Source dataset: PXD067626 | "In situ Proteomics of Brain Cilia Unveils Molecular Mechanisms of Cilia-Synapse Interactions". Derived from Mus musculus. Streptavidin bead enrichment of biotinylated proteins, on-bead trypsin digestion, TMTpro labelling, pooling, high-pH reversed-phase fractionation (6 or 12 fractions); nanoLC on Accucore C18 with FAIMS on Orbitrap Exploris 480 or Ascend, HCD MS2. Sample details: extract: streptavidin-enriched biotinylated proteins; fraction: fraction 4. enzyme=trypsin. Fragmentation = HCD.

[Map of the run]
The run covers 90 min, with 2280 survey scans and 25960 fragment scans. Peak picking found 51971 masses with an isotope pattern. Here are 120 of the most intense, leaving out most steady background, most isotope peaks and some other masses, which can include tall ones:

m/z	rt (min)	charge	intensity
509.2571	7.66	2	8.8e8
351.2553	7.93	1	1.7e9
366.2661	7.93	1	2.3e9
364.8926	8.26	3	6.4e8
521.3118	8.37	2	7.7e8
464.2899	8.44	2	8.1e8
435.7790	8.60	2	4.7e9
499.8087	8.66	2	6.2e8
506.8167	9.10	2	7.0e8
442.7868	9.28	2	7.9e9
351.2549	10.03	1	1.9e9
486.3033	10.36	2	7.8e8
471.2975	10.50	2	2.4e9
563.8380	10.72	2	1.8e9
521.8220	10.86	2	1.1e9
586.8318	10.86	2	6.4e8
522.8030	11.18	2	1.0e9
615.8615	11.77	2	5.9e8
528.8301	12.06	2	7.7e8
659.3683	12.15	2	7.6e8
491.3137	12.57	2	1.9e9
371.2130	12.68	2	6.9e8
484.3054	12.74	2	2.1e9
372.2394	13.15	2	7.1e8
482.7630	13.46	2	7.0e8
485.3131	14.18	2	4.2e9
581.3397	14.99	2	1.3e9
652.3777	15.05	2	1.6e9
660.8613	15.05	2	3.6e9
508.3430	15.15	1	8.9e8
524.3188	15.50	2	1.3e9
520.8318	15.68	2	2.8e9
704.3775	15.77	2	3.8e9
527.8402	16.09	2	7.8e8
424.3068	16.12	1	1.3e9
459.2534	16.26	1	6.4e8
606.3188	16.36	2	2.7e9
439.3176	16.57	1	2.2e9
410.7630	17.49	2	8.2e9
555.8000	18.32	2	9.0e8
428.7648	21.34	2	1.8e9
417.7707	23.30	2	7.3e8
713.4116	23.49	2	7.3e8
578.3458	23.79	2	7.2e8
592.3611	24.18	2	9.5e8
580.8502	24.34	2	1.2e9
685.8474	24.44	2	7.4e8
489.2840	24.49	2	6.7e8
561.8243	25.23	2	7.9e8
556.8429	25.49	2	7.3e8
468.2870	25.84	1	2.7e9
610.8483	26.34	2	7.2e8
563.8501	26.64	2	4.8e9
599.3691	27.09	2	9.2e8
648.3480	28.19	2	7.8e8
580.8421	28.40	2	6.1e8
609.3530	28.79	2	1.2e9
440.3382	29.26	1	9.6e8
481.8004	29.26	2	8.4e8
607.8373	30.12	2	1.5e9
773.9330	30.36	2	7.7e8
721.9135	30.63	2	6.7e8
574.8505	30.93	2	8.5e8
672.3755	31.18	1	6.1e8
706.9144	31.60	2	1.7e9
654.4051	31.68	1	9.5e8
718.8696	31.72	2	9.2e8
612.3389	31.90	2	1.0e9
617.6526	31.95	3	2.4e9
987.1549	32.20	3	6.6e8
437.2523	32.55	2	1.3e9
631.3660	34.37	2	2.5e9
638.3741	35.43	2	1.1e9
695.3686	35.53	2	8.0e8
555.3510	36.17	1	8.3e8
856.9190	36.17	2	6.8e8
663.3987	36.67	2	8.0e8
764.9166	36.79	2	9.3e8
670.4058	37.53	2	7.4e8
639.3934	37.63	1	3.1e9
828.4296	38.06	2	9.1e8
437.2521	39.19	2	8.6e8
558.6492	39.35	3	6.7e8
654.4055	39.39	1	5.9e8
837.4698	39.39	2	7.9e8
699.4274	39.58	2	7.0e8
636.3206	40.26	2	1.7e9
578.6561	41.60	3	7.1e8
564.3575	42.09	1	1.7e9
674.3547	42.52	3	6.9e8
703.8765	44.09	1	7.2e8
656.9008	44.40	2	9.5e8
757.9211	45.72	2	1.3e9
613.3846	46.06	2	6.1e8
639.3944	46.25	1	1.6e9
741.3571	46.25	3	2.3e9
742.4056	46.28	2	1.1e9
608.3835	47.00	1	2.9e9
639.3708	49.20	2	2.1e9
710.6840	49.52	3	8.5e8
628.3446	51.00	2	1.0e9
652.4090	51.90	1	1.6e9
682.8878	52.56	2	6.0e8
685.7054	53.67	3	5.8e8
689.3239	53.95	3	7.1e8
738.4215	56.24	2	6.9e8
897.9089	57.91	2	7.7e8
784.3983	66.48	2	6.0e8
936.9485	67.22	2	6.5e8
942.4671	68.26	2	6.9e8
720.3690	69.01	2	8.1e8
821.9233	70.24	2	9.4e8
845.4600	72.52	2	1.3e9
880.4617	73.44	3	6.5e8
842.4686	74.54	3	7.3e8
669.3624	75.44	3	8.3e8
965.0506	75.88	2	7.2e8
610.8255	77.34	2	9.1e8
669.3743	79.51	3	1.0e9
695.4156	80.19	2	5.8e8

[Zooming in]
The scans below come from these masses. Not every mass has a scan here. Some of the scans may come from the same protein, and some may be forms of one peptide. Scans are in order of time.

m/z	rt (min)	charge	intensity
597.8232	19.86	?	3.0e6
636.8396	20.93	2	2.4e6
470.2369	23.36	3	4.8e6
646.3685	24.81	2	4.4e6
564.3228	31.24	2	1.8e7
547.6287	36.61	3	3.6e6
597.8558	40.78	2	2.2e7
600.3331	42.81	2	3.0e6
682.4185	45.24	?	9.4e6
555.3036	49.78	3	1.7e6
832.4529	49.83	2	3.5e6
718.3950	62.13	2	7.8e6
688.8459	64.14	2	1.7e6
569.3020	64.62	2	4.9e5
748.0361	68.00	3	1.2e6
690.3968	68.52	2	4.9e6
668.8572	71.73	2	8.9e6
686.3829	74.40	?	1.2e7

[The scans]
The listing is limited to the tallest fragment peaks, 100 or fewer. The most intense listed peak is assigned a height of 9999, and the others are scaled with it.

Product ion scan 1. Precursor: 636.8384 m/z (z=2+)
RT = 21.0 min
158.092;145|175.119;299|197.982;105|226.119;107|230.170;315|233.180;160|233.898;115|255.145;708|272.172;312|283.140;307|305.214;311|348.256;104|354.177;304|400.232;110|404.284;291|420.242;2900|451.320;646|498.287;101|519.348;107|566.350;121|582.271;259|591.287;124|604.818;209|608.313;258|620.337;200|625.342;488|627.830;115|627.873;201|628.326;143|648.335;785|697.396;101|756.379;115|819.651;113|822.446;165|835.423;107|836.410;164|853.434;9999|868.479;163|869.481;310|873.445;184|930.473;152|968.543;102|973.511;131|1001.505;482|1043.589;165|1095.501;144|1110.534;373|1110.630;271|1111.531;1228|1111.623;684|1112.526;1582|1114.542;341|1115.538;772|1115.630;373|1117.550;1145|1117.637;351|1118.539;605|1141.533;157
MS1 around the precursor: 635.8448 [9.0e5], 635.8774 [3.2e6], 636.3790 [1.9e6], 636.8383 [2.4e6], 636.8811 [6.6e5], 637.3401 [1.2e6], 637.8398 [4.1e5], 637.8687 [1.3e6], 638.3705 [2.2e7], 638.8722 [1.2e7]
Fragment matches: 175.119 = y1 +R, 272.172 = y2 +P, 400.232 = y4 +GA, 625.342 = y6 +PQ, 756.379 = y7 +M, 853.434 = y8 +P, 420.242 = b1 +[+304.2071]-D, 648.335 = b3 +PM, 873.445 = b5 +PQ, 930.473 = b6 +G, 1001.505 = b7 +A, 158.092 = y1-NH3, 255.145 = y2-NH3, 608.313 = y6-NH3, 836.410 = y8-NH3, 620.337 = a3, 973.511 = a7, 627.830 = parent-H2O++, 628.326 = parent-NH3++, 226.119 = internal PQ, 283.140 = internal PQG, 354.177 = internal PQGA, 582.271 = internal PMPQGA, 305.214 = cleaved tag
Candidate: [+304.2071]-DPMPQGAPR (very high)
From: Phosphatidylinositol 3,4,5-trisphosphate-dependent Rac exchanger 1 protein (Prex1, Q69ZK0)

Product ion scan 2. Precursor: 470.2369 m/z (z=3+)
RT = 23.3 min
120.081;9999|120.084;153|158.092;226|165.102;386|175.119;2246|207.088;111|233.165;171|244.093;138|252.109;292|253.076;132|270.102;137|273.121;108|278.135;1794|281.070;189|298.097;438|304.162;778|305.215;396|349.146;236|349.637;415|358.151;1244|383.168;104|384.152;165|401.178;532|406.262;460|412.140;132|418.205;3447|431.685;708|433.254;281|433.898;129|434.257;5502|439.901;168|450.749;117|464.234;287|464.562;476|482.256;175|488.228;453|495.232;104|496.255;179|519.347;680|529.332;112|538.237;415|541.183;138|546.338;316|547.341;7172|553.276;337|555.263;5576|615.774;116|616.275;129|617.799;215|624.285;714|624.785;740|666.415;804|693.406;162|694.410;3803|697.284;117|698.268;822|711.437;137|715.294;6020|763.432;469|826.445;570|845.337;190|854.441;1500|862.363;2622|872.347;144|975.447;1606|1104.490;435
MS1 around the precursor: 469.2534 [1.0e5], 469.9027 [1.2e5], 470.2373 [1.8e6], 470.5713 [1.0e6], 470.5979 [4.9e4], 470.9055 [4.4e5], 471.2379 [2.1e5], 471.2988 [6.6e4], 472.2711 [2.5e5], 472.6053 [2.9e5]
Fragment matches: 175.119 = y1 +R, 304.162 = y2 +E, 418.205 = y3 +N, 555.263 = y4 +H, 278.135 = y4++, 715.294 = y5 +C[+57.0215], 358.151 = y5++, 862.363 = y6 +F, 431.685 = y6++, 975.447 = y7 +L, 488.228 = y7++, 434.257 = b1 +[+304.2071]-E, 547.341 = b2 +L, 694.410 = b3 +F, 854.441 = b4 +C[+57.0215], 496.255 = b5++ +H, 553.276 = b6++ +N, 617.799 = b7++ +E, 158.092 = y1-NH3, 401.178 = y3-NH3, 538.237 = y4-NH3, 697.284 = y5-H2O, 698.268 = y5-NH3, 349.146 = y5-H2O++, 349.637 = y5-NH3++, 845.337 = y6-NH3, 529.332 = b2-H2O, 406.262 = a1, 519.347 = a2, 666.415 = a3, 826.445 = a4, 464.234 = parent-H2O+++, 464.562 = parent-NH3+++, 244.093 = internal NE, 252.109 = internal HN, 270.102 = internal C[+57.0215]H-CO, 298.097 = internal C[+57.0215]H, 412.140 = internal C[+57.0215]HN, 541.183 = internal C[+57.0215]HNE, 120.081 = imm. F, 305.215 = cleaved tag
Candidate: [+304.2071]-ELFC[+57.0215]HNER (very high)
From: Phosphatidylserine decarboxylase proenzyme, mitochondrial (Pisd, Q8BSF4)

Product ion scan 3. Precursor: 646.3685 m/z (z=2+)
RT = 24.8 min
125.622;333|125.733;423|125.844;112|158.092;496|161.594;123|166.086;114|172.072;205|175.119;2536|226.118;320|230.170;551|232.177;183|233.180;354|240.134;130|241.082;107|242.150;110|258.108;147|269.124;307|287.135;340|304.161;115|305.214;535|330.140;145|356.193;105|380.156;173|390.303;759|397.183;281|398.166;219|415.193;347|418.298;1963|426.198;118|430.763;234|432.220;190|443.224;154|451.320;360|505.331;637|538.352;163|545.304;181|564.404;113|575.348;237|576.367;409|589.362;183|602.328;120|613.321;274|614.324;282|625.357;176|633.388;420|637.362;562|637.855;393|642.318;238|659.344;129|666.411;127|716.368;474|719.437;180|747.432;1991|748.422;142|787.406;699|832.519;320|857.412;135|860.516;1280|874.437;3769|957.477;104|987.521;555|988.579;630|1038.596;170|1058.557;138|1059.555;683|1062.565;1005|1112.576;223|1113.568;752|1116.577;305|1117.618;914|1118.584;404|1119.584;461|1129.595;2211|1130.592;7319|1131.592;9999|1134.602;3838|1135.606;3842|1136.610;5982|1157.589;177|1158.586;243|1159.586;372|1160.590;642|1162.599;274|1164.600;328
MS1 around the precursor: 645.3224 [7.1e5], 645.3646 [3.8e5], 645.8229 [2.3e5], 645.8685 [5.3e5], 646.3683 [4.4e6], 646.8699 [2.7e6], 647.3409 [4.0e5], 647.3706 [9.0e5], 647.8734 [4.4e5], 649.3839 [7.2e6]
Fragment matches: 175.119 = y1 +R, 304.161 = y2 +E, 432.220 = y3 +Q, 545.304 = y4 +I, 659.344 = y5 +N, 716.368 = y6 +G, 787.406 = y7 +A, 874.437 = y8 +S, 418.298 = b1 +[+304.2071]-I, 505.331 = b2 +S, 576.367 = b3 +A, 633.388 = b4 +G, 747.432 = b5 +N, 860.516 = b6 +I, 988.579 = b7 +Q, 1117.618 = b8 +E, 158.092 = y1-NH3, 287.135 = y2-NH3, 415.193 = y3-NH3, 642.318 = y5-NH3, 857.412 = y8-NH3, 390.303 = a1, 719.437 = a5, 832.519 = a6, 637.362 = parent-H2O++, 637.855 = parent-NH3++, 330.140 = internal SAGN, 356.193 = internal NIQ, 305.214 = cleaved tag
Candidate: [+304.2071]-ISAGNIQER (very high)
From: Phosphatidylinositol 3,4,5-trisphosphate-dependent Rac exchanger 1 protein (Prex1, Q69ZK0)

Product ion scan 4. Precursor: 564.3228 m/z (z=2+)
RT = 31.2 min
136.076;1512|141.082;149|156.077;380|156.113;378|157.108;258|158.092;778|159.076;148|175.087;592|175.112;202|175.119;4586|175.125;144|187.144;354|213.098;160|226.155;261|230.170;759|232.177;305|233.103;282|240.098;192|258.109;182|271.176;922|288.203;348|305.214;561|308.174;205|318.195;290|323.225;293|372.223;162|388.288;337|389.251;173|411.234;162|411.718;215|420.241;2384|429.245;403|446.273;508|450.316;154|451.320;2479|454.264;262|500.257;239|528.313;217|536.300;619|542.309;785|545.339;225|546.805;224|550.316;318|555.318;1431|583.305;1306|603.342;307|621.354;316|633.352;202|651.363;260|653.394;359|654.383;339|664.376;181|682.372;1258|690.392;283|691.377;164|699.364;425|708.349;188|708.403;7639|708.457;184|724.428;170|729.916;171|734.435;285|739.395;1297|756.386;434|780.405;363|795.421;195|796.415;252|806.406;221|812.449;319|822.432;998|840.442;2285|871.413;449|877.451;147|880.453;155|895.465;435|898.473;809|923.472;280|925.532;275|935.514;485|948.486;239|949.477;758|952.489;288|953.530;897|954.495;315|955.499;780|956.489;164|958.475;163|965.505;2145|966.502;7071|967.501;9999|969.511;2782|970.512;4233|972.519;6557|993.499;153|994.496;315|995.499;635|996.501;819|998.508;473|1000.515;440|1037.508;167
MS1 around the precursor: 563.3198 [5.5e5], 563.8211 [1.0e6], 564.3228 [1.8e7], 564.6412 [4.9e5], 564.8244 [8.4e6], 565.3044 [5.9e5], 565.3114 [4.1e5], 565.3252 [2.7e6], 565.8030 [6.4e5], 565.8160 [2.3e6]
Fragment matches: 175.119 = y1 +R, 288.203 = y2 +L, 389.251 = y3 +T, 446.273 = y4 +G, 545.339 = y5 +V, 708.403 = y6 +Y, 420.241 = b1 +[+304.2071]-D, 583.305 = b2 +Y, 682.372 = b3 +V, 739.395 = b4 +G, 840.442 = b5 +T, 953.530 = b6 +L, 157.108 = y1-H2O, 158.092 = y1-NH3, 271.176 = y2-NH3, 372.223 = y3-NH3, 429.245 = y4-NH3, 528.313 = y5-NH3, 690.392 = y6-H2O, 691.377 = y6-NH3, 822.432 = b5-H2O, 935.514 = b6-H2O, 654.383 = a3, 812.449 = a5, 925.532 = a6, 555.318 = parent-H2O++, 136.076 = imm. Y, 305.214 = cleaved tag
Candidate: [+304.2071]-DYVGTLR (very high)
From: Phosphatidylinositol 3,4,5-trisphosphate-dependent Rac exchanger 1 protein (Prex1, Q69ZK0)

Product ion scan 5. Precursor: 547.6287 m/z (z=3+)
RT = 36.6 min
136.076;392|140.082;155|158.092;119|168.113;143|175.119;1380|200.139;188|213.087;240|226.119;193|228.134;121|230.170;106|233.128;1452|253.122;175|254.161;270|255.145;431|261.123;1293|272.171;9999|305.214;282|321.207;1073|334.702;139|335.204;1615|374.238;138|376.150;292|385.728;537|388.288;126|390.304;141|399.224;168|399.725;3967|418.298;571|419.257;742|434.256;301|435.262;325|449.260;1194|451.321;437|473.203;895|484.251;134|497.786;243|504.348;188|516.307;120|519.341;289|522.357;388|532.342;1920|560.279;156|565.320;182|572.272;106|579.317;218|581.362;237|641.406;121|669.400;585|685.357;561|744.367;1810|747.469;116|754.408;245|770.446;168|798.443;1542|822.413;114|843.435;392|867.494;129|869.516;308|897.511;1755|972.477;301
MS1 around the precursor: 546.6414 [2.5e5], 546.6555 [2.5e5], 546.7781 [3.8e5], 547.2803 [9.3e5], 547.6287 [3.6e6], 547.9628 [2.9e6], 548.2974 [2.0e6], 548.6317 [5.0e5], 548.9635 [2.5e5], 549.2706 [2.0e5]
Fragment matches: 175.119 = y1 +R, 272.171 = y2 +P, 484.251 = y4 +PD, 744.367 = y6 +PY, 843.435 = y7 +V, 972.477 = y8 +E, 419.257 = b1 +[+304.2071]-N, 532.342 = b2 +L, 669.400 = b3 +H, 335.204 = b3++, 798.443 = b4 +E, 399.725 = b4++, 897.511 = b5 +V, 449.260 = b5++, 497.786 = b6++ +P, 579.317 = b7++ +Y, 685.357 = b9++ +PD, 158.092 = y1-NH3, 254.161 = y2-H2O, 255.145 = y2-NH3, 504.348 = a2, 641.406 = a3, 770.446 = a4, 869.516 = a5, 213.087 = internal PD, 233.128 = internal PY-CO, 261.123 = internal PY, 376.150 = internal YPD, 473.203 = internal PYPD, 136.076 = imm. Y, 305.214 = cleaved tag
Candidate: [+304.2071]-NLHEVPYPDPR (very high)
From: Heat shock 70 kDa protein 4L (Hspa4l, P48722)

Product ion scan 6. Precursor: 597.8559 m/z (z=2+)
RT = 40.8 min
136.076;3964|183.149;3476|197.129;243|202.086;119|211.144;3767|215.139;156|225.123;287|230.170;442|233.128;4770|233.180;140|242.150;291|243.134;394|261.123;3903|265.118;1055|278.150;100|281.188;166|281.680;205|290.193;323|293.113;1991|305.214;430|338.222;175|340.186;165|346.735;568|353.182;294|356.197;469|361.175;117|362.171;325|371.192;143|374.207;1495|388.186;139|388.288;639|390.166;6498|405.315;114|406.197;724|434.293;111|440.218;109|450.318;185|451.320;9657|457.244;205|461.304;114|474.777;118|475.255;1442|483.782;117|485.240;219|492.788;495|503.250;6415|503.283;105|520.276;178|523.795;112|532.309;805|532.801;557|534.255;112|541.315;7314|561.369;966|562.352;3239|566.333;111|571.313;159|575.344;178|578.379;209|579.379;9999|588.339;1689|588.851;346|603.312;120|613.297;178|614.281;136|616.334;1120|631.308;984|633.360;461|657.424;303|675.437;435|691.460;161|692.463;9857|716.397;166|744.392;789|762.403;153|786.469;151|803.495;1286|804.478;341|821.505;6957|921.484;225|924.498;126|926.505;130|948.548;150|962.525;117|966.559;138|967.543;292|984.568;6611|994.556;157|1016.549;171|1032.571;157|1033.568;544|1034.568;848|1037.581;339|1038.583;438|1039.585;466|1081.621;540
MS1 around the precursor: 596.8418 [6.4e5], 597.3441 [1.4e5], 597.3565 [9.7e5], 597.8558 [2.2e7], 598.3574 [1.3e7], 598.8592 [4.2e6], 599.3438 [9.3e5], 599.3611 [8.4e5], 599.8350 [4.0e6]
Fragment matches: 451.320 = y1 +K[+304.2071], 579.379 = y2 +Q, 692.463 = y3 +L, 821.505 = y4 +E, 984.568 = y5 +Y, 492.788 = y5++, 1081.621 = y6 +P, 541.315 = y6++, 211.144 = b2 +LP, 374.207 = b3 +Y, 503.250 = b4 +E, 616.334 = b5 +L, 744.392 = b6 +Q, 434.293 = y1-NH3, 561.369 = y2-H2O, 562.352 = y2-NH3, 675.437 = y3-NH3, 803.495 = y4-H2O, 804.478 = y4-NH3, 966.559 = y5-H2O, 967.543 = y5-NH3, 483.782 = y5-H2O++, 532.309 = y6-H2O++, 532.801 = y6-NH3++, 356.197 = b3-H2O, 485.240 = b4-H2O, 183.149 = a2, 475.255 = a4, 588.339 = a5, 716.397 = a6, 588.851 = parent-H2O++, 215.139 = internal EL-CO, 225.123 = internal EL-H2O, 233.128 = internal PY-CO, 242.150 = internal LQ, 243.134 = internal EL, 261.123 = internal PY, 265.118 = internal YE-CO, 293.113 = internal YE, 353.182 = internal ELQ-H2O, 371.192 = internal ELQ, 388.186 = internal YEL-H2O, 390.166 = internal PYE, 406.197 = internal YEL, 534.255 = internal YELQ, 631.308 = internal PYELQ, 136.076 = imm. Y, 305.214 = cleaved tag
Candidate: LPYELQK[+304.2071] (very high)
From: Heat shock 70 kDa protein 4L (Hspa4l, P48722)

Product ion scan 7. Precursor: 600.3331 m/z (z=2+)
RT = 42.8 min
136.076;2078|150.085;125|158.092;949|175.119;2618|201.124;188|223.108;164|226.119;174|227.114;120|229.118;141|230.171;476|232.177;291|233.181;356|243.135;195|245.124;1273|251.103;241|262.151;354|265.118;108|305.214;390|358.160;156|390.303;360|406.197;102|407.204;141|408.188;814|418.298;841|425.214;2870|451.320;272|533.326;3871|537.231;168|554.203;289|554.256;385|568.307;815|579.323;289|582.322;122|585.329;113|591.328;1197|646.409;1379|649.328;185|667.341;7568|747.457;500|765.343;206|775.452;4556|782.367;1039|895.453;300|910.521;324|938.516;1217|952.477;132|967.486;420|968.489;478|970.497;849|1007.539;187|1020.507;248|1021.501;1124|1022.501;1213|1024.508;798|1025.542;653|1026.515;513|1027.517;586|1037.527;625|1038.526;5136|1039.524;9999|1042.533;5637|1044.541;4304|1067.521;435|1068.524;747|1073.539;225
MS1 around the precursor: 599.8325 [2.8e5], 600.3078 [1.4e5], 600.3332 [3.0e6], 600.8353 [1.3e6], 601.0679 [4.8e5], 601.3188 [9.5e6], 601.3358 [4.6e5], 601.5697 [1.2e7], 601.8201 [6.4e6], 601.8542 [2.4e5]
Fragment matches: 175.119 = y1 +R, 262.151 = y2 +S, 425.214 = y3 +Y, 554.256 = y4 +E, 667.341 = y5 +L, 782.367 = y6 +D, 418.298 = b1 +[+304.2071]-L, 533.326 = b2 +D, 646.409 = b3 +L, 775.452 = b4 +E, 938.516 = b5 +Y, 1025.542 = b6 +S, 158.092 = y1-NH3, 245.124 = y2-NH3, 407.204 = y3-H2O, 408.188 = y3-NH3, 537.231 = y4-NH3, 649.328 = y5-H2O, 765.343 = y6-NH3, 1007.539 = b6-H2O, 390.303 = a1, 747.457 = a4, 910.521 = a5, 591.328 = parent-H2O++, 201.124 = internal DL-CO, 223.108 = internal YS-CO, 229.118 = internal DL, 243.135 = internal LE, 251.103 = internal YS, 358.160 = internal DLE, 406.197 = internal LEY, 136.076 = imm. Y, 305.214 = cleaved tag
Candidate: [+304.2071]-LDLEYSR (very high)
From: Evolutionarily conserved signaling intermediate in Toll pathway, mitochondrial (Ecsit, Q9QZH6)

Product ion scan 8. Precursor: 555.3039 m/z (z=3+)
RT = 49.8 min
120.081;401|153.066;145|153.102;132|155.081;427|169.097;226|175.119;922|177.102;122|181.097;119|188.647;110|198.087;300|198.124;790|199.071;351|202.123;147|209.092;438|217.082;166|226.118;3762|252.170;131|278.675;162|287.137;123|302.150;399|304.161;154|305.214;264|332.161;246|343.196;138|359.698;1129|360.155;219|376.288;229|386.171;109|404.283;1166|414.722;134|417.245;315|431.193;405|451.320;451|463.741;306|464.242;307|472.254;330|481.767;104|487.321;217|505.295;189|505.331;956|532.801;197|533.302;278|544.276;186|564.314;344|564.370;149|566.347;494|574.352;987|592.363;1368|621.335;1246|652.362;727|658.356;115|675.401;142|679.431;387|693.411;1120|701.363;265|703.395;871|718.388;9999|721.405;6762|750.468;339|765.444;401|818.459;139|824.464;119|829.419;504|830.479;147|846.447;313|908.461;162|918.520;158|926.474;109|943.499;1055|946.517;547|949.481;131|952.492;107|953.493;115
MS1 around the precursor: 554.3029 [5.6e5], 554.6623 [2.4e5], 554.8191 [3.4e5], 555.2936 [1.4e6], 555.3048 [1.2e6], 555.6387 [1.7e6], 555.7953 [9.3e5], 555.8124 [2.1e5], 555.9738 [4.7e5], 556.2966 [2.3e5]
Fragment matches: 175.119 = y1 +R, 304.161 = y2 +E, 417.245 = y3 +L, 564.314 = y4 +F, 621.335 = y5 +G, 718.388 = y6 +P, 359.698 = y6++, 846.447 = y7 +Q, 943.499 = y8 +P, 472.254 = y8++, 404.283 = b1 +[+304.2071]-V, 505.331 = b2 +T, 592.363 = b3 +S, 721.405 = b4 +E, 818.459 = b5 +P, 946.517 = b6 +Q, 287.137 = y2-NH3, 701.363 = y6-NH3, 829.419 = y7-NH3, 414.722 = y7-H2O++, 926.474 = y8-NH3, 463.741 = y8-NH3++, 487.321 = b2-H2O, 574.352 = b3-H2O, 703.395 = b4-H2O, 376.288 = a1, 564.370 = a3, 693.411 = a4, 918.520 = a6, 155.081 = internal PG, 198.124 = internal PQ-CO, 199.071 = internal SE-H2O, 217.082 = internal SE, 226.118 = internal PQ, 302.150 = internal PGF, 544.276 = internal PGFLE, 120.081 = imm. F, 305.214 = cleaved tag, 464.242 = y8-NH3++ isotope
Candidate: [+304.2071]-VTSEPQPGFLER (very high)
From: Transmembrane protein 43 (Tmem43, Q9DBS1)

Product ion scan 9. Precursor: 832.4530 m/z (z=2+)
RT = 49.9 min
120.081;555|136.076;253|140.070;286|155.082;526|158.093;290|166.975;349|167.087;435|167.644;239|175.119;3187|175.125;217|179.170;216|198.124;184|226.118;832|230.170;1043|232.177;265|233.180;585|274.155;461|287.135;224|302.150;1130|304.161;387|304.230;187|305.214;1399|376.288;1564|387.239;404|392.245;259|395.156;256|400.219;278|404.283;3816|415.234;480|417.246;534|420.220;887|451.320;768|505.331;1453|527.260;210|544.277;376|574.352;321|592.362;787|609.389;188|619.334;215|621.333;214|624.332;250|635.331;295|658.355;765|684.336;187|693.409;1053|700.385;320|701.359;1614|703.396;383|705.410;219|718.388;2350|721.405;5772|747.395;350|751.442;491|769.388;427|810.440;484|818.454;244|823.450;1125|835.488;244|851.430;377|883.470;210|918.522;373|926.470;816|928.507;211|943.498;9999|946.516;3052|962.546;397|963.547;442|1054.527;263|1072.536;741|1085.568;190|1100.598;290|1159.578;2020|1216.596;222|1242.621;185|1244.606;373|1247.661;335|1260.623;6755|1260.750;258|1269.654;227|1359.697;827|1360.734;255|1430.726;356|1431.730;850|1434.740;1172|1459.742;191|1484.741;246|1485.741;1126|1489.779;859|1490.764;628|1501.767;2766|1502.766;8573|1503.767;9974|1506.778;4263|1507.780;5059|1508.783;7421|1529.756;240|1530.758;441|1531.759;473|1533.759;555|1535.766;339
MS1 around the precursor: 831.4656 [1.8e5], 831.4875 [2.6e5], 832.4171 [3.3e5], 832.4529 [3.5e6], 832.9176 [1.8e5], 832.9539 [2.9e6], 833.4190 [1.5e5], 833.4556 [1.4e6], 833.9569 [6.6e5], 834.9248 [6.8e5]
Same neutral mass as scan 8, at another charge and at about the same time. The peaks in common include that scan's b5, b6, y1, y2, y3, y5, y6 and y8.
Fragment matches: 175.119 = y1 +R, 304.161 = y2 +E, 417.246 = y3 +L, 621.333 = y5 +GF, 718.388 = y6 +P, 943.498 = y8 +PQ, 1072.536 = y9 +E, 1159.578 = y10 +S, 1260.623 = y11 +T, 404.283 = b1 +[+304.2071]-V, 505.331 = b2 +T, 592.362 = b3 +S, 721.405 = b4 +E, 818.454 = b5 +P, 946.516 = b6 +Q, 1100.598 = b8 +PG, 1247.661 = b9 +F, 1360.734 = b10 +L, 1489.779 = b11 +E, 158.093 = y1-NH3, 287.135 = y2-NH3, 400.219 = y3-NH3, 701.359 = y6-NH3, 926.470 = y8-NH3, 1054.527 = y9-H2O, 1242.621 = y11-H2O, 574.352 = b3-H2O, 703.396 = b4-H2O, 928.507 = b6-H2O, 376.288 = a1, 693.409 = a4, 918.522 = a6, 823.450 = parent-H2O++, 155.082 = internal PG, 198.124 = internal PQ-CO, 226.118 = internal PQ, 302.150 = internal PGF, 415.234 = internal PGFL, 527.260 = internal PQPGF, 544.277 = internal PGFLE, 120.081 = imm. F, 305.214 = cleaved tag
Candidate: [+304.2071]-VTSEPQPGFLER (very high)
From: Transmembrane protein 43 (Tmem43, Q9DBS1)

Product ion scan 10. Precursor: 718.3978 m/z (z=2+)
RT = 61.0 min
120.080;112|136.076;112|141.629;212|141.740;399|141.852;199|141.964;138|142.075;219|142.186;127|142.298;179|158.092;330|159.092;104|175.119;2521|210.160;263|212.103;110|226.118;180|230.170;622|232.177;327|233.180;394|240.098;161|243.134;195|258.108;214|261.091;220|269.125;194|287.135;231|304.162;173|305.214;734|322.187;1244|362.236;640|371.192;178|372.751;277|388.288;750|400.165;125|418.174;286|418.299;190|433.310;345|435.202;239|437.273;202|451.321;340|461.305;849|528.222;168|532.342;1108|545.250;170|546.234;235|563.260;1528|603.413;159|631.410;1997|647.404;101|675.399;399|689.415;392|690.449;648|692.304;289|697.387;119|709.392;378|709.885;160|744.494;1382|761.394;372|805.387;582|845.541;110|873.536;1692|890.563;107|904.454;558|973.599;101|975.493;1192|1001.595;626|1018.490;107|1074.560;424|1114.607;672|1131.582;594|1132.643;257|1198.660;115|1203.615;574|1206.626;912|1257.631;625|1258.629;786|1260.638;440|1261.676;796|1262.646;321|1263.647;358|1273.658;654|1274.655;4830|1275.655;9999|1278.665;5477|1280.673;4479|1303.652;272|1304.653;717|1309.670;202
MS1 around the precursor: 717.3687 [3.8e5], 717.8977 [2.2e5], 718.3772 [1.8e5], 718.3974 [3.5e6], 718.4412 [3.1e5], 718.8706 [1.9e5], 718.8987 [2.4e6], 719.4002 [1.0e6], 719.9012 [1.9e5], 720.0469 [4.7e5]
Fragment matches: 175.119 = y1 +R, 304.162 = y2 +E, 435.202 = y3 +M, 563.260 = y4 +Q, 692.304 = y5 +E, 805.387 = y6 +L, 904.454 = y7 +V, 975.493 = y8 +A, 1074.560 = y9 +V, 362.236 = b1 +[+304.2071]-G, 461.305 = b2 +V, 532.342 = b3 +A, 631.410 = b4 +V, 744.494 = b5 +L, 873.536 = b6 +E, 1001.595 = b7 +Q, 1132.643 = b8 +M, 1261.676 = b9 +E, 158.092 = y1-NH3, 287.135 = y2-NH3, 418.174 = y3-NH3, 545.250 = y4-H2O, 546.234 = y4-NH3, 433.310 = a2, 603.413 = a4, 845.541 = a6, 973.599 = a7, 709.392 = parent-H2O++, 709.885 = parent-NH3++, 371.192 = internal LEQ, 305.214 = cleaved tag
Candidate: [+304.2071]-GVAVLEQMER (very high)
From: Evolutionarily conserved signaling intermediate in Toll pathway, mitochondrial (Ecsit, Q9QZH6)

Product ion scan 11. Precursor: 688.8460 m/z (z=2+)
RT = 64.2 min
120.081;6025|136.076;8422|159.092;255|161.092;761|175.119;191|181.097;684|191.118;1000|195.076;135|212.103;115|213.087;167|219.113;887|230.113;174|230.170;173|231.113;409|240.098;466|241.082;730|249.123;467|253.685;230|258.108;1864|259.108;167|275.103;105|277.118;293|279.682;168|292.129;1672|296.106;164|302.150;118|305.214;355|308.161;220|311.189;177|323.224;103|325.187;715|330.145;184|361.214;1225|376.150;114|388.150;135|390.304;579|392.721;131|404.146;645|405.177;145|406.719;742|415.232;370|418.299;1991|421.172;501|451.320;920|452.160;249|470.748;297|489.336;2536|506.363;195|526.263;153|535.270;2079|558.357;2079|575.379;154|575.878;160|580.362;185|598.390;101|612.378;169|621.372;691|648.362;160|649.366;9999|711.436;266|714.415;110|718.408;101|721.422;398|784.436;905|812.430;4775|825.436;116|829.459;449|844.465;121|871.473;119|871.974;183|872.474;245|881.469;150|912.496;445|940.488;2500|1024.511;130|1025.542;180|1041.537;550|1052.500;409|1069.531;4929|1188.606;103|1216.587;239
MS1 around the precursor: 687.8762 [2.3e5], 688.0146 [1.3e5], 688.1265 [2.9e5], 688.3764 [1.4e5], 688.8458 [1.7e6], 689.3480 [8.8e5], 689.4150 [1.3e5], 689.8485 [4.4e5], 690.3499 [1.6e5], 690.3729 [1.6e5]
Fragment matches: 161.092 = y2 +AA, 308.161 = y3 +F, 418.299 = b1 +[+304.2071]-I, 489.336 = b2 +A, 649.366 = b3 +C[+57.0215], 812.430 = b4 +Y, 940.488 = b5 +Q, 1069.531 = b6 +E, 1052.500 = b6-NH3, 390.304 = a1, 621.372 = a3, 784.436 = a4, 912.496 = a5, 1041.537 = a6, 191.118 = internal FA-CO, 219.113 = internal FA, 230.113 = internal QE-CO, 240.098 = internal QE-H2O, 249.123 = internal EF-CO, 258.108 = internal QE, 259.108 = internal EF-H2O, 277.118 = internal EF, 292.129 = internal YQ, 405.177 = internal QEF, 421.172 = internal YQE, 452.160 = internal C[+57.0215]YQ, 120.081 = imm. F, 136.076 = imm. Y, 305.214 = cleaved tag
Candidate: [+304.2071]-IAC[+57.0215]YQEFAA (very high)
From: Phosphatidylinositol 3,4,5-trisphosphate-dependent Rac exchanger 1 protein (Prex1, Q69ZK0)

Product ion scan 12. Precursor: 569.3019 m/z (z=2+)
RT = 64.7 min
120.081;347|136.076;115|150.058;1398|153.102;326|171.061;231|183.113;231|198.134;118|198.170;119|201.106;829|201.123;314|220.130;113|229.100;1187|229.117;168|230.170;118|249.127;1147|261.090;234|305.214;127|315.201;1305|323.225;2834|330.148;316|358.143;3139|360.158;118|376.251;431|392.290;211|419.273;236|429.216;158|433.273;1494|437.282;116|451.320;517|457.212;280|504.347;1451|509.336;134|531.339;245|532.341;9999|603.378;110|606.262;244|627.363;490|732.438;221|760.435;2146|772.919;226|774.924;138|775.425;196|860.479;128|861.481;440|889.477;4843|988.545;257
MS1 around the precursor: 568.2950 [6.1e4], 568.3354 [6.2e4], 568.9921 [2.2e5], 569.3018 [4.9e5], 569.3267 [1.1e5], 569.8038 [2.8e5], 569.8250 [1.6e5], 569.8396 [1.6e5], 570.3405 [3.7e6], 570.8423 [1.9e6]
Fragment matches: 150.058 = y1 +M, 249.127 = y2 +V, 606.262 = y5 +PME, 376.251 = b1 +[+304.2071]-A, 433.273 = b2 +G, 532.341 = b3 +V, 760.435 = b5 +PM, 889.477 = b6 +E, 988.545 = b7 +V, 360.158 = y3-H2O, 504.347 = a3, 732.438 = a5, 861.481 = a6, 201.106 = internal PM-CO, 201.123 = internal EV-CO, 229.100 = internal PM, 229.117 = internal EV, 261.090 = internal ME, 358.143 = internal PME, 457.212 = internal VPME, 305.214 = cleaved tag
Candidate: [+304.2071]-AGVPMEVM (very high)
From: 26S proteasome non-ATPase regulatory subunit 14 (Psmd14, O35593)

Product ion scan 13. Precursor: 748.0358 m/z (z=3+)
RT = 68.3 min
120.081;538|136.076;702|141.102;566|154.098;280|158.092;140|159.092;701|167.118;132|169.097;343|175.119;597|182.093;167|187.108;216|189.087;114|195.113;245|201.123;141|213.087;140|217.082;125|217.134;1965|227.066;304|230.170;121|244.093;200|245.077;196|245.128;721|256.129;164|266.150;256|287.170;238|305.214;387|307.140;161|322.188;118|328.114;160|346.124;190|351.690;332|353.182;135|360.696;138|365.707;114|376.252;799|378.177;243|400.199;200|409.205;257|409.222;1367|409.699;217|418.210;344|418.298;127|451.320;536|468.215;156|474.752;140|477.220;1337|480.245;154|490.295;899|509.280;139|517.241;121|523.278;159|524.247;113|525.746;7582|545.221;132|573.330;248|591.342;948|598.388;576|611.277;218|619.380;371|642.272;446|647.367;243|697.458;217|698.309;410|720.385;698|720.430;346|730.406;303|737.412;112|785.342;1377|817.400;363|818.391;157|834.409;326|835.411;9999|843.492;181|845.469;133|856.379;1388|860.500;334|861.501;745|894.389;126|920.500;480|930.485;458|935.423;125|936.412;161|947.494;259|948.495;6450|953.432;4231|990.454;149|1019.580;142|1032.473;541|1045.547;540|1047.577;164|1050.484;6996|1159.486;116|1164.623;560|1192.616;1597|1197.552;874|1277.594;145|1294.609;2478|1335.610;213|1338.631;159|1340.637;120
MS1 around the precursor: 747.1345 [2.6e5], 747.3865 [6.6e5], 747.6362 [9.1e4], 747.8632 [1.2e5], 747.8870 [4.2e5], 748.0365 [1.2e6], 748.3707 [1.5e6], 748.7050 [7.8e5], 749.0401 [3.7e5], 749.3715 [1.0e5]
Fragment matches: 175.119 = y1 +R, 322.188 = y2 +F, 409.222 = y3 +S, 524.247 = y4 +D, 611.277 = y5 +S, 698.309 = y6 +S, 785.342 = y7 +S, 856.379 = y8 +A, 953.432 = y9 +P, 477.220 = y9++, 1050.484 = y10 +P, 525.746 = y10++, 1197.552 = y11 +F, 1294.609 = y12 +P, 376.252 = b1 +[+304.2071]-A, 490.295 = b2 +N, 591.342 = b3 +T, 720.385 = b4 +E, 835.411 = b5 +D, 948.495 = b6 +L, 1045.547 = b7 +P, 1192.616 = b8 +F, 158.092 = y1-NH3, 935.423 = y9-H2O, 936.412 = y9-NH3, 468.215 = y9-H2O++, 1032.473 = y10-H2O, 573.330 = b3-H2O, 817.400 = b5-H2O, 818.391 = b5-NH3, 930.485 = b6-H2O, 920.500 = a6, 1164.623 = a8, 141.102 = internal PA-CO, 167.118 = internal PP-CO, 169.097 = internal PA, 195.113 = internal PP, 217.082 = internal ED-CO, 217.134 = internal PF-CO, 227.066 = internal ED-H2O, 245.077 = internal ED, 245.128 = internal PF, 256.129 = internal PAS, 266.150 = internal PPA, 328.114 = internal TED-H2O, 346.124 = internal TED, 353.182 = internal PPAS, 545.221 = internal PASSSD, 120.081 = imm. F, 305.214 = cleaved tag
Candidate: [+304.2071]-ANTEDLPFPPASSSDSFR (very high)
From: Phosphatidylserine decarboxylase proenzyme, mitochondrial (Pisd, Q8BSF4)

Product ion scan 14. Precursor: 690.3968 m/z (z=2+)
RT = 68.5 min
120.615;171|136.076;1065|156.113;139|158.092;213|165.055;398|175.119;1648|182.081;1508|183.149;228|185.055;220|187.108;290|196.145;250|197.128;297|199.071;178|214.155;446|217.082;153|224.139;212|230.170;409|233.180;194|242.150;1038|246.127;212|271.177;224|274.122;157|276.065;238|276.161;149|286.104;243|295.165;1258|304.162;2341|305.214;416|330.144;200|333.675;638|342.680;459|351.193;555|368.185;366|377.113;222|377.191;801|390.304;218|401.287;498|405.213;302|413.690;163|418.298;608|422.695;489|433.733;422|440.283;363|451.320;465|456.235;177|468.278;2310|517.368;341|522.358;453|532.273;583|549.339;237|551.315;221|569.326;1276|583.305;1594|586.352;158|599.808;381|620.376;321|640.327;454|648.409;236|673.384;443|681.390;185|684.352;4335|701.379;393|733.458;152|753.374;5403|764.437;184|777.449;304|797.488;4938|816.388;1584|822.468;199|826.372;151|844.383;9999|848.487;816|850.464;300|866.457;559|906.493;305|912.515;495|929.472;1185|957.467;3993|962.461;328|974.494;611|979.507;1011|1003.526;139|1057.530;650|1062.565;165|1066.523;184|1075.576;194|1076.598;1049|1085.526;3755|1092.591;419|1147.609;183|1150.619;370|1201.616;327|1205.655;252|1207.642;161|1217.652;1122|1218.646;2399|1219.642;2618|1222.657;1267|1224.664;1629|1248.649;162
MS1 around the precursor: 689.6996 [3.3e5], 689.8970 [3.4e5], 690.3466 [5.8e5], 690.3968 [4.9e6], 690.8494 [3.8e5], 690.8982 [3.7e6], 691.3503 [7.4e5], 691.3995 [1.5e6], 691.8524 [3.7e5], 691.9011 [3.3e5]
Fragment matches: 175.119 = y1 +R, 401.287 = y3 +IL, 797.488 = y7, 912.515 = y8 +D, 468.278 = b1 +[+304.2071]-Y, 583.305 = b2 +D, 640.327 = b3 +G, 850.464 = b5 +PI, 979.507 = b6 +E, 1092.591 = b7 +I, 158.092 = y1-NH3, 271.177 = y2-NH3, 440.283 = a1, 822.468 = a5, 681.390 = parent-H2O++, 136.076 = imm. Y, 305.214 = cleaved tag
Candidate: [+304.2071]-YDGPIEILR (very high)
From: Gamma-aminobutyric acid receptor subunit alpha-4 (Gabra4, Q9D6F4)

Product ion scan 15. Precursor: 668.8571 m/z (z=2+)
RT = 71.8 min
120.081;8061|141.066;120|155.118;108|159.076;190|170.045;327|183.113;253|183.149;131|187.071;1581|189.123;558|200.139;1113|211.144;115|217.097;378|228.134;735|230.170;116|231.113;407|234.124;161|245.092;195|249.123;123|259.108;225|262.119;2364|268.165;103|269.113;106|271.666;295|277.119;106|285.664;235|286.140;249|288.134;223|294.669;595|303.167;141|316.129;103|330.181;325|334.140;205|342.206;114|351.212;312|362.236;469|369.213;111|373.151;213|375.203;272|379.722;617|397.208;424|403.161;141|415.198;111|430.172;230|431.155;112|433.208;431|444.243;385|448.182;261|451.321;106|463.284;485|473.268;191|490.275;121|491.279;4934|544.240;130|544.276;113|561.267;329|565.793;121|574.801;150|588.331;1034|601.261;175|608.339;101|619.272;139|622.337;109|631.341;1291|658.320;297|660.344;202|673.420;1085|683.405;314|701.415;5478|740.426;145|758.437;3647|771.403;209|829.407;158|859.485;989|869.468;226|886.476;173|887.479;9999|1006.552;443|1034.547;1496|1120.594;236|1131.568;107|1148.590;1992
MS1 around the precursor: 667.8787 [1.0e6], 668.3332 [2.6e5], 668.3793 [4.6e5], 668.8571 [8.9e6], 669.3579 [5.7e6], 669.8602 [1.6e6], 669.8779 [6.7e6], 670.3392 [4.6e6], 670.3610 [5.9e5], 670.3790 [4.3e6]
Fragment matches: 189.123 = y2 +LG, 303.167 = y3 +N, 362.236 = b1 +[+304.2071]-G, 491.279 = b2 +E, 588.331 = b3 +P, 701.415 = b4 +L, 758.437 = b5 +G, 887.479 = b6 +E, 1034.547 = b7 +F, 1148.590 = b8 +N, 286.140 = y3-NH3, 433.208 = y4-NH3, 561.267 = y5-H2O, 619.272 = y6-NH3, 829.407 = y8-NH3, 473.268 = b2-H2O, 683.405 = b4-H2O, 740.426 = b5-H2O, 869.468 = b6-H2O, 1131.568 = b8-NH3, 463.284 = a2, 673.420 = a4, 859.485 = a6, 1006.552 = a7, 1120.594 = a8, 660.344 = parent-NH3++, 159.076 = internal GE-CO, 183.149 = internal PL-CO, 187.071 = internal GE, 200.139 = internal NL-CO, 211.144 = internal PL, 228.134 = internal NL, 234.124 = internal FN-CO, 249.123 = internal EF-CO, 259.108 = internal EF-H2O, 262.119 = internal FN, 268.165 = internal PLG, 277.119 = internal EF, 316.129 = internal GEF-H2O, 334.140 = internal GEF, 375.203 = internal FNL, 397.208 = internal EPLG, 448.182 = internal GEFN, 544.276 = internal PLGEF, 658.320 = internal PLGEFN, 120.081 = imm. F
Candidate: [+304.2071]-GEPLGEFNLG (very high)
From: Phosphatidylserine decarboxylase proenzyme, mitochondrial (Pisd, Q8BSF4)

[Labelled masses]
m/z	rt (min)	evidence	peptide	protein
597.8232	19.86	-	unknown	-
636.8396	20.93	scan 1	[+304.2071]-DPMPQGAPR	Prex1
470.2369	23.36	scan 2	[+304.2071]-ELFC[+57.0215]HNER	Pisd
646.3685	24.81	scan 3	[+304.2071]-ISAGNIQER	Prex1
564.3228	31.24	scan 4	[+304.2071]-DYVGTLR	Prex1
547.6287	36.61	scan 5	[+304.2071]-NLHEVPYPDPR	Hspa4l
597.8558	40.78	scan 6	LPYELQK[+304.2071]	Hspa4l
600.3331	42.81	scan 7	[+304.2071]-LDLEYSR	Ecsit
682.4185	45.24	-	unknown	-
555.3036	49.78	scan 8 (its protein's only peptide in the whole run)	[+304.2071]-VTSEPQPGFLER	Tmem43 (rests on one peptide)
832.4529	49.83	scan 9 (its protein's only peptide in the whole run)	[+304.2071]-VTSEPQPGFLER	Tmem43 (rests on one peptide)
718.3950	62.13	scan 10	[+304.2071]-GVAVLEQMER	Ecsit
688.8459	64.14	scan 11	[+304.2071]-IAC[+57.0215]YQEFAA	Prex1
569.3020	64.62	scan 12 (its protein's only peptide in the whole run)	[+304.2071]-AGVPMEVM	Psmd14 (rests on one peptide)
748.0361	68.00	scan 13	[+304.2071]-ANTEDLPFPPASSSDSFR	Pisd
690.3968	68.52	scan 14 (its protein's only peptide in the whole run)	[+304.2071]-YDGPIEILR	Gabra4 (rests on one peptide)
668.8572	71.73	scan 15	[+304.2071]-GEPLGEFNLG	Pisd
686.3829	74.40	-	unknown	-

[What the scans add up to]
- Scans 1, 3, 4 and 11: 4 peptides of Phosphatidylinositol 3,4,5-trisphosphate-dependent Rac exchanger 1 protein (Prex1, Q69ZK0). These scans cover residues 58-64, 276-284, 924-932 and 1629-1637 of its 1650 residues.
- Scans 2, 13 and 15: 3 peptides of Phosphatidylserine decarboxylase proenzyme, mitochondrial (Pisd, Q8BSF4). These scans cover residues 220-237, 294-301 and 365-374 of its 406 residues.
- Scans 5 and 6: 2 peptides of Heat shock 70 kDa protein 4L (Hspa4l, P48722). These scans cover residues 87-93 and 448-458 of its 838 residues.
- Scans 7 and 10: 2 peptides of Evolutionarily conserved signaling intermediate in Toll pathway, mitochondrial (Ecsit, Q9QZH6). These scans cover residues 161-170 and 332-338 of its 435 residues.